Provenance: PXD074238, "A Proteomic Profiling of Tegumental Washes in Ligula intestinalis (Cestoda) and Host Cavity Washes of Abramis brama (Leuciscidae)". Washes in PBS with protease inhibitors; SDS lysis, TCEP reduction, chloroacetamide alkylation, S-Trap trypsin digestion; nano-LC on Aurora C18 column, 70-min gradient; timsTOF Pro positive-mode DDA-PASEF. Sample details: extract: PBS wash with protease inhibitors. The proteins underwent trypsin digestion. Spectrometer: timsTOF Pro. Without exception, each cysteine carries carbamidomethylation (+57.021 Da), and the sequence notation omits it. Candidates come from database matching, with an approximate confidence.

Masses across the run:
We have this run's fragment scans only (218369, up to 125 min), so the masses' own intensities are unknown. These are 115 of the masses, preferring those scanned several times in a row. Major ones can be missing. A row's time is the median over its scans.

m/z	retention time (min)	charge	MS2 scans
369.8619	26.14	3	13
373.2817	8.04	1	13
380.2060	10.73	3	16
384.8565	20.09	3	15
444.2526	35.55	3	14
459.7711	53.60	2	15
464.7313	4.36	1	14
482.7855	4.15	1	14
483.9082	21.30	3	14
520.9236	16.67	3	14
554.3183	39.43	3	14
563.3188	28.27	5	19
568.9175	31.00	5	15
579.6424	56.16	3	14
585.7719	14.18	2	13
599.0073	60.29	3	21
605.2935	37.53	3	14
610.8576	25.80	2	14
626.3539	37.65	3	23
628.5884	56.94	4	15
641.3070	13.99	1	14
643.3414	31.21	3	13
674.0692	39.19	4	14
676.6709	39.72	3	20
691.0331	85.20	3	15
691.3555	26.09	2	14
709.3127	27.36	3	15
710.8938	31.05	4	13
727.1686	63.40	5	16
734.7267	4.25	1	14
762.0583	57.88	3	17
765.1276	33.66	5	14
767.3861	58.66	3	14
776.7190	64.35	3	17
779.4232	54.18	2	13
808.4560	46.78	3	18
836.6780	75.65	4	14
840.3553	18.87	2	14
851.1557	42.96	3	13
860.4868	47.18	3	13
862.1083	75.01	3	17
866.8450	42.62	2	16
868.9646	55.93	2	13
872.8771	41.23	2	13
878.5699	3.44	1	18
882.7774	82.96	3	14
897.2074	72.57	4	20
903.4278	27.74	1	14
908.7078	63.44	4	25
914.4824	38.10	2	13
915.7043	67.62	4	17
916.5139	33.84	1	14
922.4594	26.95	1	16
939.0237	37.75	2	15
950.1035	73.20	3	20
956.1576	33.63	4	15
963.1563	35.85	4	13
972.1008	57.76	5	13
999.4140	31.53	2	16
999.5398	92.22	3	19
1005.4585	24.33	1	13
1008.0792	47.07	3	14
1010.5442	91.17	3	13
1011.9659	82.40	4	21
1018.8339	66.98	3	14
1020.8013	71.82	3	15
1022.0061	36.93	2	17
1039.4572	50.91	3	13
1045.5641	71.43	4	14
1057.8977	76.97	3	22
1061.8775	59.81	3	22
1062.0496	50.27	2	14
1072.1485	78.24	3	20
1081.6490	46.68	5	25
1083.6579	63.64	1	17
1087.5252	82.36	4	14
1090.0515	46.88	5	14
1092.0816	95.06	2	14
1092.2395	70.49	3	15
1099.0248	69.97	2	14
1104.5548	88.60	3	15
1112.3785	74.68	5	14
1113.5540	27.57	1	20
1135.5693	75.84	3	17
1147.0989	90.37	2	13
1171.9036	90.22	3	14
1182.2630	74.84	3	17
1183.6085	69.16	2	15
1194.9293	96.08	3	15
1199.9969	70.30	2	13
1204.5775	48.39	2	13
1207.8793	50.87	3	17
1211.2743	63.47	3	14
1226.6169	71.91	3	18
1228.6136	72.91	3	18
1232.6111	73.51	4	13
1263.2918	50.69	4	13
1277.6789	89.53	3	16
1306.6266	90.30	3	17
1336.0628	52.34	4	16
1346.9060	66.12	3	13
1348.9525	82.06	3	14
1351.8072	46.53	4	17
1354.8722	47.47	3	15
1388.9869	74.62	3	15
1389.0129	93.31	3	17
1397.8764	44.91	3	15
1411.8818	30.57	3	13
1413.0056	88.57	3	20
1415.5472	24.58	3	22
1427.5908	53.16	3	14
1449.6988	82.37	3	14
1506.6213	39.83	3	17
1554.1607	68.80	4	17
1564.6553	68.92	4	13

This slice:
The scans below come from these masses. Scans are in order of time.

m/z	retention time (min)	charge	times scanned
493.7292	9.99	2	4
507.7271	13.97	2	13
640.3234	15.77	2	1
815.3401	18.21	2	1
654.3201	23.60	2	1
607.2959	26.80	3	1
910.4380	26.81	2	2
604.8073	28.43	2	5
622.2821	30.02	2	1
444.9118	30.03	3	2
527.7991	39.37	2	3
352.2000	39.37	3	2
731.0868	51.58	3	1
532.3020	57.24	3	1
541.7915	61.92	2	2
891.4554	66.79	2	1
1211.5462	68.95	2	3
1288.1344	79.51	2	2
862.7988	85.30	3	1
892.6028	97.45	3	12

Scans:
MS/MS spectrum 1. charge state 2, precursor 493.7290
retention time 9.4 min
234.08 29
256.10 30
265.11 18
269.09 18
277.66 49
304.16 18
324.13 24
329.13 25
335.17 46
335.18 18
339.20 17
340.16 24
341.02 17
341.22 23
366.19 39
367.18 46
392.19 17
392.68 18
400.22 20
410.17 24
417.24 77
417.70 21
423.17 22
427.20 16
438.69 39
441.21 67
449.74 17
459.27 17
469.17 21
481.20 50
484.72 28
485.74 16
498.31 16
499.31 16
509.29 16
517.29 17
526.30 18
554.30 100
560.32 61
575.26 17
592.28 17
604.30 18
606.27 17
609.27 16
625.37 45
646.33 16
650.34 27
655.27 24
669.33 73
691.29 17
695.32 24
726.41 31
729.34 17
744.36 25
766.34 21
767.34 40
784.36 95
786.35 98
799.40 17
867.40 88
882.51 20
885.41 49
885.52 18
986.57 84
Marked peaks: y2 +ER = 304.16; y3 +I = 417.24; y4 +H = 554.30; y4^2+ = 277.66; y5 +D = 669.33; y5^2+ = 335.17; y6 +D = 784.36; y6^2+ = 392.68; y7 +T = 885.41; y3-NH3 = 400.22; y6-H2O = 766.34; y6-NH3 = 767.34; y7-H2O = 867.40; prec-H2O^2+ = 484.72; int TDDH = 469.17; int DDHI = 481.20
Proposed peptide: TTDDHIER (near certain)

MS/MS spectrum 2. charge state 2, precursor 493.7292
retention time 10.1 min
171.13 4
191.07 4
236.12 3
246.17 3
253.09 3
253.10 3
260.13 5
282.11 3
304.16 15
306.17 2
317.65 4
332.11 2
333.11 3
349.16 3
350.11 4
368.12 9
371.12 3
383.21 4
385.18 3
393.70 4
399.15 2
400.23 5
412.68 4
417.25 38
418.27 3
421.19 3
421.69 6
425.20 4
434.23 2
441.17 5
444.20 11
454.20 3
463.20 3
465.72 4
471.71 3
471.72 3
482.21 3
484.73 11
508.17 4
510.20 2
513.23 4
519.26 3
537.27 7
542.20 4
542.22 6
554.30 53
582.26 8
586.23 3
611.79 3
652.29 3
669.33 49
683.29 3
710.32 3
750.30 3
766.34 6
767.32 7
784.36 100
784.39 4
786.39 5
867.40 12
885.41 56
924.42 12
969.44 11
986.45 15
The same precursor as scan 1. The peaks in common include that scan's y2, y3, y4, y5, y6 and y7.
Marked peaks: y2 +ER = 304.16; y3 +I = 417.25; y4 +H = 554.30; y5 +D = 669.33; y6 +D = 784.36; y7 +T = 885.41; y4-NH3 = 537.27; y6-H2O = 766.34; y7-H2O = 867.40; prec-H2O^2+ = 484.73; prec = 986.45; int DH = 253.10; int TDD = 332.11; int DDH = 368.12
Proposed peptide: TTDDHIER (near certain)

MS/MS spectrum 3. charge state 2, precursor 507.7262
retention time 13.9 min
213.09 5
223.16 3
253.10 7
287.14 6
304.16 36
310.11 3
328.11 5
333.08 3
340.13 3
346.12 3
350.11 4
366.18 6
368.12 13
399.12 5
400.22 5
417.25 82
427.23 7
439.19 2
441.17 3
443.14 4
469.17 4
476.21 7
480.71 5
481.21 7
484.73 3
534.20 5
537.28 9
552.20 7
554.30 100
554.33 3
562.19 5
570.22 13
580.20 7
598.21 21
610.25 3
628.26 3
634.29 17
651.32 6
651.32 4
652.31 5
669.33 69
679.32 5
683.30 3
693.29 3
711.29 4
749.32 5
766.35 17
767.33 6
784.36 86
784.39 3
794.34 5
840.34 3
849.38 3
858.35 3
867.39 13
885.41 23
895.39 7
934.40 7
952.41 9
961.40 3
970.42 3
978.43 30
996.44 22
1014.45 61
Relative to scan 2, this peptide measures about 27.99 Da heavier. Recurring here: that scan's y2, y3, y4, y5, y6 and y7.
Marked peaks: y2 +ER = 304.16; y3 +I = 417.25; y4 +H = 554.30; y5 +D = 669.33; y6 +D = 784.36; y7 +T = 885.41; b3 +[Formyl]-TTD = 346.12; b5 +DH = 598.21; b6 +I = 711.29; b7 +E = 840.34; y2-NH3 = 287.14; y3-NH3 = 400.22; y4-NH3 = 537.28; y5-H2O = 651.32; y5-NH3 = 652.31; y6-H2O = 766.35; y6-NH3 = 767.33; y7-H2O = 867.39; b3-H2O = 328.11; b4-H2O = 443.14; b5-H2O = 580.20; b6-H2O = 693.29; a5 = 570.22; a6 = 683.30; prec = 1014.45; int DH = 253.10; int DHI = 366.18; int DDH = 368.12; int TDDH = 469.17
Proposed peptide: [Formyl]-TTDDHIER (very likely)

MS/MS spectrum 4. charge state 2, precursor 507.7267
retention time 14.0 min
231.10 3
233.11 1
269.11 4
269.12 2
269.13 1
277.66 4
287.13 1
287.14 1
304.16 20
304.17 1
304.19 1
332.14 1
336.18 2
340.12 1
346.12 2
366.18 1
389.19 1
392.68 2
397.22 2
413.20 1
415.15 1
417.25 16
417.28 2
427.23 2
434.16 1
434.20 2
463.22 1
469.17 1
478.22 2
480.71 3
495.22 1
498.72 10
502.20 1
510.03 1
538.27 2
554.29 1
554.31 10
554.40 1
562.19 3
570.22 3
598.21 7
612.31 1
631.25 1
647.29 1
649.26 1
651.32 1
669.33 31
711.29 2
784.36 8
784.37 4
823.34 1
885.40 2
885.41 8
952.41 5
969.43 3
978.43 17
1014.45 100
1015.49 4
The same precursor as scan 3 and at about the same time. Shared peaks include that scan's b5, b6, y2, y3, y4, y5, y6 and y7.
Marked peaks: y2 +ER = 304.16; y3 +I = 417.25; y4 +H = 554.31; y4^2+ = 277.66; y5 +D = 669.33; y6 +D = 784.36; y6^2+ = 392.68; y7 +T = 885.41; b3 +[Formyl]-TTD = 346.12; b5 +DH = 598.21; b6 +I = 711.29; y2-NH3 = 287.13; y5-H2O = 651.32; y7-H2O^2+ = 434.20; prec-H2O^2+ = 498.72; prec = 1014.45; int TDDH = 469.17; int DHIE = 495.22
Proposed peptide: [Formyl]-TTDDHIER (very likely)

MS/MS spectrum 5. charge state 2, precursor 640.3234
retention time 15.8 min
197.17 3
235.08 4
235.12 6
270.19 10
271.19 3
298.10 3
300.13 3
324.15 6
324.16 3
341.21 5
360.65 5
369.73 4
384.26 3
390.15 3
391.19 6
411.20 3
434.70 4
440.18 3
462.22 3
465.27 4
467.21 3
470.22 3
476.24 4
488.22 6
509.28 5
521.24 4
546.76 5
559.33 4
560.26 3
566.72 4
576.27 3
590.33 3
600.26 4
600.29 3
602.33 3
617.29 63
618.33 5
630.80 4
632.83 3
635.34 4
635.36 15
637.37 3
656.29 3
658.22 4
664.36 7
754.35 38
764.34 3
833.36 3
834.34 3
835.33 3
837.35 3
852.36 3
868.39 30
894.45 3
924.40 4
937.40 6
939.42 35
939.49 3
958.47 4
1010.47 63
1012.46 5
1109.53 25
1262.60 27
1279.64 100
Marked peaks: y3 +SER = 391.19; y5 +PE = 617.29; y6 +H = 754.35; y7 +N = 868.39; y7^2+ = 434.70; y8 +A = 939.42; y8^2+ = 470.22; y9 +A = 1010.47; y10 +V = 1109.53; b3 +GLV = 270.19; b4 +A = 341.21; y5-NH3 = 600.26; y10-NH3^2+ = 546.76; b10-H2O = 958.47; prec = 1279.64
Proposed peptide: GLVAANHPESER (near certain)

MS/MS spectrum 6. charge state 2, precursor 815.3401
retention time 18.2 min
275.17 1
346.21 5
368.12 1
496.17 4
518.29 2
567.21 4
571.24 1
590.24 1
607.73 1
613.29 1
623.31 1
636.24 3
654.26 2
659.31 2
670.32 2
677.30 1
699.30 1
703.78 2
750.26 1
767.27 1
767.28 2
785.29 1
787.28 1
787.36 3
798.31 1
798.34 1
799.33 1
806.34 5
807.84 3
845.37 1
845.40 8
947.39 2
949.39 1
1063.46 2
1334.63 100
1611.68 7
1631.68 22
Marked peaks: y2 +QK = 275.17; y3 +A = 346.21; y5 +TA = 518.29; y8 +PDD = 845.40; y10 +SM = 1063.46; b3 +[Formyl]-HSD = 368.12; b4 +Q = 496.17; b5 +A = 567.21; b7 +SM = 785.29; b6-H2O = 636.24; b7-H2O = 767.28; prec-H2O^2+ = 806.34
Proposed peptide: [Formyl]-HSDQASMPDDTAAQK (likely); HS[Formyl]DQASMPDDTAAQK (long shot)
The doubt is over which residue is modified.

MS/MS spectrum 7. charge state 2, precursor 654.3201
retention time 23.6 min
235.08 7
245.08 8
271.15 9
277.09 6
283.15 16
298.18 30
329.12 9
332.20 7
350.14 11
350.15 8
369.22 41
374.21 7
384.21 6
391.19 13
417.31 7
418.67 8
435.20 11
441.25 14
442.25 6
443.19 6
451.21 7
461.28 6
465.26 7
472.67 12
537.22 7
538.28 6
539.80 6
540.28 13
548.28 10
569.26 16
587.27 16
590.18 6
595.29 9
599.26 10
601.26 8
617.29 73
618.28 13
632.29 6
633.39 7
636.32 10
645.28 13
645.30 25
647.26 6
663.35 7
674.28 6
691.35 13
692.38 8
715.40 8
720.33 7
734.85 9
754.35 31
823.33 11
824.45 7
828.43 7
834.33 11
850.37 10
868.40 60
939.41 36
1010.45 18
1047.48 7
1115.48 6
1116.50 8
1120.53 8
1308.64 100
Compared with scan 5, the neutral mass is about 27.99 Da heavier. Recurring here: scan 5's y3, y5, y6, y7 and y8. Shifted by that mass: scan 5's b3 to 298.18, b4 to 369.22.
Marked peaks: y3 +SER = 391.19; y5 +PE = 617.29; y6 +H = 754.35; y7 +N = 868.40; y8 +A = 939.41; y9 +A = 1010.45; b3 +[Formyl]-GLV = 298.18; b4 +A = 369.22; b7 +ANH = 691.35; y7-H2O = 850.37; b11-NH3 = 1116.50
Proposed peptide: [Formyl]-GLVAANHPESER (likely)

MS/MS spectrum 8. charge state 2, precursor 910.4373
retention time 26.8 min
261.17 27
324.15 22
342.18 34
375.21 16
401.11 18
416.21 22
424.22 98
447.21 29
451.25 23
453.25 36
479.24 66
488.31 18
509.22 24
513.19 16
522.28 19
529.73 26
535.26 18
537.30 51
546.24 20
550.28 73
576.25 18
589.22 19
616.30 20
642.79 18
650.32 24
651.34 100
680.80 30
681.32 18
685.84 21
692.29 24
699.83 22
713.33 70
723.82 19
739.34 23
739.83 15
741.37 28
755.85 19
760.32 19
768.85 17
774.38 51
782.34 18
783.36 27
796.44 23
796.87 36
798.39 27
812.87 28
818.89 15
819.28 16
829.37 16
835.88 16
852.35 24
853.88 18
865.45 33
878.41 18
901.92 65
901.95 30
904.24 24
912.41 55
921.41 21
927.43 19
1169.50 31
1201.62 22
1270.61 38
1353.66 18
Marked peaks: y3 +YNK = 424.22; y4 +I = 537.30; y5 +N = 651.34; y7 +DV = 865.45; y10 +YNQ = 1270.61; y13^2+ +NHA = 796.87; b3 +LNN = 342.18; b4 +H = 479.24; b5 +A = 550.28; b6 +Y = 713.33; a5 = 522.28; prec-NH3^2+ = 901.92
Proposed peptide: LNNHAYNQDVNIYNK (near certain)

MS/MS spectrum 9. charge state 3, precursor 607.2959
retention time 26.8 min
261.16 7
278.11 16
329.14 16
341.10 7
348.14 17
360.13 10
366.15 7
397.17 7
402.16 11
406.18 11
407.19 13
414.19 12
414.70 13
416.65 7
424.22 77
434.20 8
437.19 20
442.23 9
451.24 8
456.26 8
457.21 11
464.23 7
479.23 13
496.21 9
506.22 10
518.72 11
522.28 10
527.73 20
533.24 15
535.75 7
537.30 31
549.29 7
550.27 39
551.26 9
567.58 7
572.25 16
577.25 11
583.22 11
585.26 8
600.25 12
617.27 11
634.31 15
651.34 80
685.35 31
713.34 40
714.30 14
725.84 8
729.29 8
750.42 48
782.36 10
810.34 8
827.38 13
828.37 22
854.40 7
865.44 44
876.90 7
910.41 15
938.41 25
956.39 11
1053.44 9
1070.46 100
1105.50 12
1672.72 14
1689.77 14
The same neutral mass as scan 8, in a different charge state and at about the same time. Recurring here: scan 8's b4, b5, b6, y3, y4, y5 and y7.
Marked peaks: y2 +NK = 261.16; y3 +Y = 424.22; y4 +I = 537.30; y5 +N = 651.34; y6 +V = 750.42; y7 +D = 865.44; b4 = 479.23; b5 +A = 550.27; b6 +Y = 713.34; b7 +N = 827.38; b7^2+ = 414.19; b9 +QD = 1070.46; b10^2+ +V = 585.26; y3-NH3 = 407.19; y5-NH3 = 634.31; y14-NH3 = 1689.77; b5-NH3 = 533.24; b7-NH3 = 810.34; b8-NH3 = 938.41; b9-NH3 = 1053.44; b14-H2O^2+ = 828.37; a4 = 451.24; a5 = 522.28; int YN = 278.11; int DVN = 329.14; int NNH = 366.15; int NNHA = 437.19; int DVNI = 442.23
Proposed peptide: LNNHAYNQDVNIYNK (near certain)

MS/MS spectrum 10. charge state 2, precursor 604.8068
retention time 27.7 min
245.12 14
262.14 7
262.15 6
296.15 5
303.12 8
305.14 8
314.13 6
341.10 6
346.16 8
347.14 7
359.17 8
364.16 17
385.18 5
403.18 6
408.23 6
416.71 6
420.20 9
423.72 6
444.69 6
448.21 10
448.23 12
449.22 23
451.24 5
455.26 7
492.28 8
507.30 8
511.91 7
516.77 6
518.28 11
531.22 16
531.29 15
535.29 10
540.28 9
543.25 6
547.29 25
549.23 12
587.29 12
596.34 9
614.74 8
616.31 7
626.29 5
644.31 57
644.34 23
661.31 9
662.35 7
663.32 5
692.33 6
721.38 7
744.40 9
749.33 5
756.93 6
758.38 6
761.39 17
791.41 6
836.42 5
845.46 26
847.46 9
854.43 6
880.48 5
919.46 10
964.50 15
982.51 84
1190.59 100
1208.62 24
Marked peaks: y2 +DK = 262.14; y3 +W = 448.23; y4 +V = 547.29; y7 +GQL = 845.46; y8 +H = 982.51; y9^2+ +P = 540.28; b3 +EPH = 364.16; b5 +GQ = 549.23; b7 +LV = 761.39; y2-NH3 = 245.12; y8-H2O = 964.50; y9-H2O^2+ = 531.29; b3-H2O = 346.16; b5-H2O = 531.22; b6-H2O = 644.31; int PHGQ = 420.20
Proposed peptide: EPHGQLVWDK (near certain)

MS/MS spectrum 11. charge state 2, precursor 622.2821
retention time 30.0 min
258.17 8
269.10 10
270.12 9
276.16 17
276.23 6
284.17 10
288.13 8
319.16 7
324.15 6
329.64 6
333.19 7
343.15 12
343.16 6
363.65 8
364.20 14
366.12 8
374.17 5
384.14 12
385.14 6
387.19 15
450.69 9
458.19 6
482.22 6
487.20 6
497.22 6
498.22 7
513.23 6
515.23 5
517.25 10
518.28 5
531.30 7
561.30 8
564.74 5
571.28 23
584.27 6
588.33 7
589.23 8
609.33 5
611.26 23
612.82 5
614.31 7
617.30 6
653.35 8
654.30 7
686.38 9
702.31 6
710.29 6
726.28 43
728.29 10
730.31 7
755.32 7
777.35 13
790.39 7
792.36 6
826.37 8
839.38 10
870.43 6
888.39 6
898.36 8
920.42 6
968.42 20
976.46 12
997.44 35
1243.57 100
Marked peaks: y2 +EK = 276.16; y4 +LE = 518.28; b2 +HM = 269.10; b3 +D = 384.14; b4 +L = 497.22; b5 +N = 611.26; b6 +D = 726.28; b6^2+ = 363.65; b7 +L = 839.38; b8 +E = 968.42; y3-H2O = 387.19; b3-H2O = 366.12; prec = 1243.57; int DLN = 343.16; int DLND = 458.19
Proposed peptide: HMDLNDLEEK (near certain)

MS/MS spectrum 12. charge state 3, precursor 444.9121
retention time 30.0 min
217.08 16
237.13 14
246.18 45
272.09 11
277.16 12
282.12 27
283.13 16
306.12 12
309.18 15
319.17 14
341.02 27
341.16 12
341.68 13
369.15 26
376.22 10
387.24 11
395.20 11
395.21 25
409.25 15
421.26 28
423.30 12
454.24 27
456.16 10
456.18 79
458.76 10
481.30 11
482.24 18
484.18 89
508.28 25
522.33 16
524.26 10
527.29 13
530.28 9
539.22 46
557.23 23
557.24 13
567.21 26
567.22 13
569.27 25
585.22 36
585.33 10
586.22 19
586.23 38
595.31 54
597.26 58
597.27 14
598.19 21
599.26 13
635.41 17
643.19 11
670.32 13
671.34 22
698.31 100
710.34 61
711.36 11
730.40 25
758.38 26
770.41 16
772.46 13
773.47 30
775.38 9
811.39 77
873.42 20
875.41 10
Marked peaks: y2 +VK = 246.18; y3 +Y = 409.25; y4 +L = 522.33; y5 +I = 635.41; y6 +H = 772.46; y8^2+ +SG = 458.76; b7 = 698.31; b8 +I = 811.39; a7 = 670.32
Proposed peptide: ITDSSGHILYVK (near certain)

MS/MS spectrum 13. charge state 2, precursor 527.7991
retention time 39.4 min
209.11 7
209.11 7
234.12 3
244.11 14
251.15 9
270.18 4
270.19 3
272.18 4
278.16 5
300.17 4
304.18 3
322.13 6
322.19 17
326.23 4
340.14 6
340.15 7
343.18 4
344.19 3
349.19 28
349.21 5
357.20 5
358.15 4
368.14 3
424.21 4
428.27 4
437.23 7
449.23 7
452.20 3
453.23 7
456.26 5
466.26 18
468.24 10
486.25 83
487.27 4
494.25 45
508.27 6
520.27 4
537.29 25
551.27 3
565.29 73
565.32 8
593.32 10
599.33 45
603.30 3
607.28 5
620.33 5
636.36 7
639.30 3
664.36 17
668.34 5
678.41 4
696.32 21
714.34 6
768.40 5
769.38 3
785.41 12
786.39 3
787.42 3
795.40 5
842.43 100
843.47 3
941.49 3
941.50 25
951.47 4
Marked peaks: y2 +MK = 278.16; y3 +A = 349.19; y4 +H = 486.25; y5 +L = 599.33; y5^2+ = 300.17; y6 +W = 785.41; y7 +G = 842.43; y8 +V = 941.50; b3 +LVG = 270.18; b4 +W = 456.26; y4-H2O = 468.24; y6-NH3 = 768.40; a4 = 428.27; int GW = 244.11; int LH = 251.15; int LHA = 322.19; int VGW = 343.18; int LHAM = 453.23; int GWLH = 494.25; int WLHA = 508.27
Proposed peptide: LVGWLHAMK (near certain)

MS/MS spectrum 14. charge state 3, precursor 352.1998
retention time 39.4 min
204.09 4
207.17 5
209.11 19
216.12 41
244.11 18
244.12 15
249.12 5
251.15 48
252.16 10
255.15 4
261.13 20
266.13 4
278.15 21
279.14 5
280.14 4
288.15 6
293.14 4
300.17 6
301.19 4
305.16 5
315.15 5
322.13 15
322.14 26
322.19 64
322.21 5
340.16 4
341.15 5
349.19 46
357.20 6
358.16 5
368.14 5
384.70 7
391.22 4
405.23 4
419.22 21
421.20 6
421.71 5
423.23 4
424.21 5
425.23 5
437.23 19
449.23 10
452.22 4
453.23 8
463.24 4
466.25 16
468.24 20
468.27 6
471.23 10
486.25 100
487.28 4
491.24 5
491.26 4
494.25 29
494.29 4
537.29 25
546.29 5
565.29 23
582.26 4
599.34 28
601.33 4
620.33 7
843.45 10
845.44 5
The same neutral mass as scan 13, at another charge and at about the same time. The peaks in common include that scan's y2, y3, y4, y5 and y5^2+.
Marked peaks: y2 +MK = 278.15; y3 +A = 349.19; y4 +H = 486.25; y5 +L = 599.34; y5^2+ = 300.17; y7^2+ +GW = 421.71; y2-NH3 = 261.13; y4-H2O = 468.24; y6-NH3^2+ = 384.70; int LHA = 322.19; int WLH = 437.23; int LHAM = 453.23; int GWLH = 494.25
Proposed peptide: LVGWLHAMK (near certain)

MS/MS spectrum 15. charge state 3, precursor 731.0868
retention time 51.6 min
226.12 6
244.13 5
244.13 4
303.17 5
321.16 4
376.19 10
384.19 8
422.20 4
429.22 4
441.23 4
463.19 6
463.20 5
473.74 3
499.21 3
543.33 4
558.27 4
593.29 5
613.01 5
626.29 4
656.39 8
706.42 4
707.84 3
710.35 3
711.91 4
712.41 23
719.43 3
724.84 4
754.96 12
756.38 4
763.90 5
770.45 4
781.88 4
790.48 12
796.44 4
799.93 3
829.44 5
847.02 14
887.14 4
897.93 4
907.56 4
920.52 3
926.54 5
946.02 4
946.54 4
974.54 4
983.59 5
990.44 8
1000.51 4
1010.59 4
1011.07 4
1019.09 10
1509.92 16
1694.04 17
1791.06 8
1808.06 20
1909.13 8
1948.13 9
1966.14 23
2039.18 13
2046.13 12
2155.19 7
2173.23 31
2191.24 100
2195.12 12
Marked peaks: y3 +NDK = 376.19; y7 = 770.45; y8 +R = 926.54; y13^2+ = 754.96; y14^2+ +A = 790.48; y15^2+ +I = 847.02; y16 +D = 1808.06; y17 +T = 1909.13; y18 +G = 1966.14; y19^2+ +A = 1019.09; b3 +GPA = 226.12; b5 +GT = 384.19; b6 +D = 499.21; y2-H2O = 244.13; y16-NH3 = 1791.06; y17-NH3^2+ = 946.54; y18-H2O = 1948.13; y19-NH3^2+ = 1010.59; prec = 2191.24
Proposed peptide: GPAGTDIALLKLDRPALINDK (near certain)

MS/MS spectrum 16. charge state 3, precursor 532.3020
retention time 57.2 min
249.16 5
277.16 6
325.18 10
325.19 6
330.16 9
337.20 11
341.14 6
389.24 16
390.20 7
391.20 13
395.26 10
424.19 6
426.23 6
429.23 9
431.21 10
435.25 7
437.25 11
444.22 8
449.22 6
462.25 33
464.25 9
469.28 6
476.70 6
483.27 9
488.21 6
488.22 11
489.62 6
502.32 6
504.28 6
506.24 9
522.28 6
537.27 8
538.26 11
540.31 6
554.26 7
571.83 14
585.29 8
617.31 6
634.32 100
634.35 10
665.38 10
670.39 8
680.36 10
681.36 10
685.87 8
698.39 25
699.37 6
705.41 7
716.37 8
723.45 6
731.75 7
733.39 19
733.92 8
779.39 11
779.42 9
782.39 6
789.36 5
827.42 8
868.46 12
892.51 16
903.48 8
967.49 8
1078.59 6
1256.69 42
Marked peaks: y3 +LEK = 389.24; y4 +L = 502.32; y5 +Y = 665.38; y6 +N = 779.42; y7 +L = 892.51; y9^2+ +HI = 571.83; y11 +GG = 1256.69; y13^2+ +PI = 733.92; y13^3+ = 489.62; b14-NH3^2+ = 716.37
Proposed peptide: GAPIGGHILNYLLEK (near certain)

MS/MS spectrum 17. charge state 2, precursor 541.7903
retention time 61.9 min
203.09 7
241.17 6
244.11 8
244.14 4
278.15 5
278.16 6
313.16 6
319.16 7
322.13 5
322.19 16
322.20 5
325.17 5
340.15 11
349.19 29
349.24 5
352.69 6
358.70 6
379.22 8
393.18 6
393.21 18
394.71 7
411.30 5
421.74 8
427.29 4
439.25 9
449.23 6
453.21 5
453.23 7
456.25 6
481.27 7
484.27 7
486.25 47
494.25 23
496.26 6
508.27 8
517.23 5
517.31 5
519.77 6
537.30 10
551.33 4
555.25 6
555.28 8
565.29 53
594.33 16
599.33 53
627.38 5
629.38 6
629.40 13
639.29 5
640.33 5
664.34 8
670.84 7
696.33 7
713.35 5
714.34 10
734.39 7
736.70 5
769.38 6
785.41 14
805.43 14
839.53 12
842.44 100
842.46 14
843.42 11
Against scan 13, the neutral mass is about 27.98 Da heavier. Shared peaks include that scan's y2, y3, y4, y5, y6 and y7.
Marked peaks: y2 +MK = 278.15; y3 +A = 349.19; y4 +H = 486.25; y5 +L = 599.33; y6 +W = 785.41; y6^2+ = 393.21; y7 +G = 842.44; b6 = 734.39; b7 +A = 805.43; b6-H2O^2+ = 358.70; int LHA = 322.19; int HAM = 340.15; int LHAM = 453.23; int WLHA = 508.27
Proposed peptide: [Formyl]-LVGWLHAMK (very likely)

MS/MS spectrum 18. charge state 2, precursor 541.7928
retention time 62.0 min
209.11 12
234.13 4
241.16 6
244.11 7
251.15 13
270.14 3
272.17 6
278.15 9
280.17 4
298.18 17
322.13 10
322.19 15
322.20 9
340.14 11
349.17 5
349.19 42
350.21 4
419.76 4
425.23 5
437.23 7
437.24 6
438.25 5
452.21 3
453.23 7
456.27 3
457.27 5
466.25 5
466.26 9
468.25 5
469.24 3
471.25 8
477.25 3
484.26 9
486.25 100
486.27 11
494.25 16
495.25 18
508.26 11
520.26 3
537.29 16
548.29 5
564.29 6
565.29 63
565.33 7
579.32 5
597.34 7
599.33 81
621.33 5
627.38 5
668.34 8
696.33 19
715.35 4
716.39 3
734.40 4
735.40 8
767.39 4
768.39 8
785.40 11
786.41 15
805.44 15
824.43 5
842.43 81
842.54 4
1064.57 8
The same precursor as scan 17 and at about the same time. The peaks in common include scan 17's b6, b7, y2, y3, y4, y5, y6 and y7.
Marked peaks: y2 +MK = 278.15; y3 +A = 349.19; y4 +H = 486.25; y5 +L = 599.33; y6 +W = 785.40; y7 +G = 842.43; y8^2+ +V = 471.25; b2 +[Formyl]-LV = 241.16; b3 +G = 298.18; b4 +W = 484.26; b5 +L = 597.34; b6 +H = 734.40; b7 +A = 805.44; y6-NH3 = 768.39; b3-H2O = 280.17; b4-H2O = 466.25; b5-H2O = 579.32; b6-H2O = 716.39; int GW = 244.11; int LHA = 322.19; int HAM = 340.14; int WLH = 437.23; int LHAM = 453.23; int GWLH = 494.25
Proposed peptide: [Formyl]-LVGWLHAMK (very likely)

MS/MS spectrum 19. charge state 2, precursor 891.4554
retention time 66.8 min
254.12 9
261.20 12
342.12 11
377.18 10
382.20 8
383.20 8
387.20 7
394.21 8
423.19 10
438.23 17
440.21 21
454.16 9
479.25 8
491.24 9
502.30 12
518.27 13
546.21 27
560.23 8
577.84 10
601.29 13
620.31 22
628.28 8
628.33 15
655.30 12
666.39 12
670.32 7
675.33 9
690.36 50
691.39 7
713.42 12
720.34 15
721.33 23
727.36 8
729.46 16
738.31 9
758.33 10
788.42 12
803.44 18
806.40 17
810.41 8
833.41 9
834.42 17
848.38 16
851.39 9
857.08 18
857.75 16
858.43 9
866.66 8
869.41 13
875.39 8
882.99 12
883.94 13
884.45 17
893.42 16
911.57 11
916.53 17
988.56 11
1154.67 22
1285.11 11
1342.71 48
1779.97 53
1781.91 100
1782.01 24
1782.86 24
Marked peaks: y4 = 502.30; y6 +GM = 690.36; y7 +L = 803.44; y8 +L = 916.53; y12 = 1342.71; b4 = 440.21; b4-NH3 = 423.19; b8-H2O = 848.38; prec = 1781.91
Proposed peptide: EPVNPEEALLGMDLVR (very likely)

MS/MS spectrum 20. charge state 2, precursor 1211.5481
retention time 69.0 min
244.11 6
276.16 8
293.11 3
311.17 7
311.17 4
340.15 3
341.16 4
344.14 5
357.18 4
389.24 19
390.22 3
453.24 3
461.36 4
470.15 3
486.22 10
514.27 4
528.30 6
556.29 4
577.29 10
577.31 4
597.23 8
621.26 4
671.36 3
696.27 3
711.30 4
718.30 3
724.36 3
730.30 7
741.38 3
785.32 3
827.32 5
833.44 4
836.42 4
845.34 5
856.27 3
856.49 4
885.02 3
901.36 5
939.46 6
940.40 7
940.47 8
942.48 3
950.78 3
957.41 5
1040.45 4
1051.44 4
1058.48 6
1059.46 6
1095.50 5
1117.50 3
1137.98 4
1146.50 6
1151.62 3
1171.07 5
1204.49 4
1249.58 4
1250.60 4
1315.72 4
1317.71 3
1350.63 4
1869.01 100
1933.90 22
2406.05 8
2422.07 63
Marked peaks: y2 +EK = 276.16; y3 +I = 389.24; y5 +GM = 577.31; y6 +F = 724.36; y8 +SQ = 939.46; b3 +DDI = 344.14; y8 iso1 = 940.47
Proposed peptide: DDIEEKDLTEFFSQFGMIEK via the M+1 peak (toss-up)

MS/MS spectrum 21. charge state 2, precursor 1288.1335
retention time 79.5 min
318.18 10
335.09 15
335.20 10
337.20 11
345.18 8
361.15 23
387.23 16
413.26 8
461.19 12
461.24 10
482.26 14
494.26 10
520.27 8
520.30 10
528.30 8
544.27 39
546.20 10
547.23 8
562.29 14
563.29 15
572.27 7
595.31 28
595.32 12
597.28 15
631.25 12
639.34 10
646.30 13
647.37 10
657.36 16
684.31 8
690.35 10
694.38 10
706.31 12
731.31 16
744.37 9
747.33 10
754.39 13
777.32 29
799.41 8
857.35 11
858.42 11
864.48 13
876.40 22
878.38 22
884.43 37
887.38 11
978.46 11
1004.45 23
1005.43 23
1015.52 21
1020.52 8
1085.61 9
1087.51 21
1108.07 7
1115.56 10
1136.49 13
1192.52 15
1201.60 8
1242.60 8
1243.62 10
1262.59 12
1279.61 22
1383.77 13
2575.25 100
Marked peaks: y4 = 494.26; y5 +T = 595.31; y6 +V = 694.38; y8 +LG = 864.48; y11^2+ +DPI = 595.32; y13 +PP = 1383.77; y20^2+ = 1108.07; b3 +SSW = 361.15; b4 +W = 547.23; b6 +TE = 777.32; b7 +V = 876.40; b8 +Q = 1004.45; b10 +MG = 1192.52; prec-NH3^2+ = 1279.61; prec = 2575.25
Proposed peptide: SSWWTEVQMGPPDPILGVTEAFK (near certain)

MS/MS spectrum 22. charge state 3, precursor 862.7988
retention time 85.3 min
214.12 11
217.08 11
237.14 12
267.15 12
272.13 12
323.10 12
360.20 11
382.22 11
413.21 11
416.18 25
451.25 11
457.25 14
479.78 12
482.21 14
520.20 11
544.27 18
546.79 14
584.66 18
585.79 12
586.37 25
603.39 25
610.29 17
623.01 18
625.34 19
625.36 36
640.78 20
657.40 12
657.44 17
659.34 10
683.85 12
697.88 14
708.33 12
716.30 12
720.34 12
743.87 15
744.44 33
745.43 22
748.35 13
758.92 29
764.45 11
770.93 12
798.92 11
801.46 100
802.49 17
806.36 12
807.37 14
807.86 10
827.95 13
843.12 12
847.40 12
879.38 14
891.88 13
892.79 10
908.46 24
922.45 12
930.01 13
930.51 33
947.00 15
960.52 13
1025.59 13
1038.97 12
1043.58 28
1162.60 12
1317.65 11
Marked peaks: y5 = 586.37; y6 +A = 657.40; y7 +S = 744.44; y8 +G = 801.46; y9 +E = 930.51; y10 +L = 1043.58; b6 = 625.36; b12 = 1317.65; y10-H2O = 1025.59; int VQGQ = 413.21
Proposed peptide: IVVQGQPGDEFFIILEGSAAVLQR (very likely)

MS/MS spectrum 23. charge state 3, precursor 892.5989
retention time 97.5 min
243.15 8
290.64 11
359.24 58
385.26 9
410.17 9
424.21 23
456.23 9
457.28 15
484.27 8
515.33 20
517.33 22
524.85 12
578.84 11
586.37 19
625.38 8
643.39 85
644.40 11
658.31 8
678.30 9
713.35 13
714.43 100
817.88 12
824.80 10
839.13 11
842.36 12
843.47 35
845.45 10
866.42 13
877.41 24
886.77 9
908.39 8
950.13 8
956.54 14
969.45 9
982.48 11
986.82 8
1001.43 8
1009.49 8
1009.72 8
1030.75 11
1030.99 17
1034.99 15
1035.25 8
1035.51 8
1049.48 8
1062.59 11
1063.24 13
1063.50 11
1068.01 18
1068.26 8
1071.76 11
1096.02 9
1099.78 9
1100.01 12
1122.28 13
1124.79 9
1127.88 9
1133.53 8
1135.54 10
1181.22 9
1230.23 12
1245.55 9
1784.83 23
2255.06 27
Marked peaks: no ion series assigned
Proposed peptide: none found

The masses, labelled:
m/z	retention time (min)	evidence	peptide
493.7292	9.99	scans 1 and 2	TTDDHIER
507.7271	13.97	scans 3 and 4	[Formyl]-TTDDHIER
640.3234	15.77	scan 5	GLVAANHPESER
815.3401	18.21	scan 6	[Formyl]-HSDQASMPDDTAAQK (site uncertain)
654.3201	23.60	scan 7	[Formyl]-GLVAANHPESER (uncertain)
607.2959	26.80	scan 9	LNNHAYNQDVNIYNK
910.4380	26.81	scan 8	LNNHAYNQDVNIYNK
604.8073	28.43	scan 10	EPHGQLVWDK
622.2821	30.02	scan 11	HMDLNDLEEK
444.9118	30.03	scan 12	ITDSSGHILYVK
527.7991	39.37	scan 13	LVGWLHAMK
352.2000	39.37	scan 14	LVGWLHAMK
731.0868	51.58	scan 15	GPAGTDIALLKLDRPALINDK
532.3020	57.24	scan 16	GAPIGGHILNYLLEK
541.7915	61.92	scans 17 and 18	[Formyl]-LVGWLHAMK
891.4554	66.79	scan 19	EPVNPEEALLGMDLVR
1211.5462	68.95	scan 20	DDIEEKDLTEFFSQFGMIEK via the M+1 peak (only a guess)
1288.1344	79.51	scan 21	SSWWTEVQMGPPDPILGVTEAFK
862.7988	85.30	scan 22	IVVQGQPGDEFFIILEGSAAVLQR
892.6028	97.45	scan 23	unassigned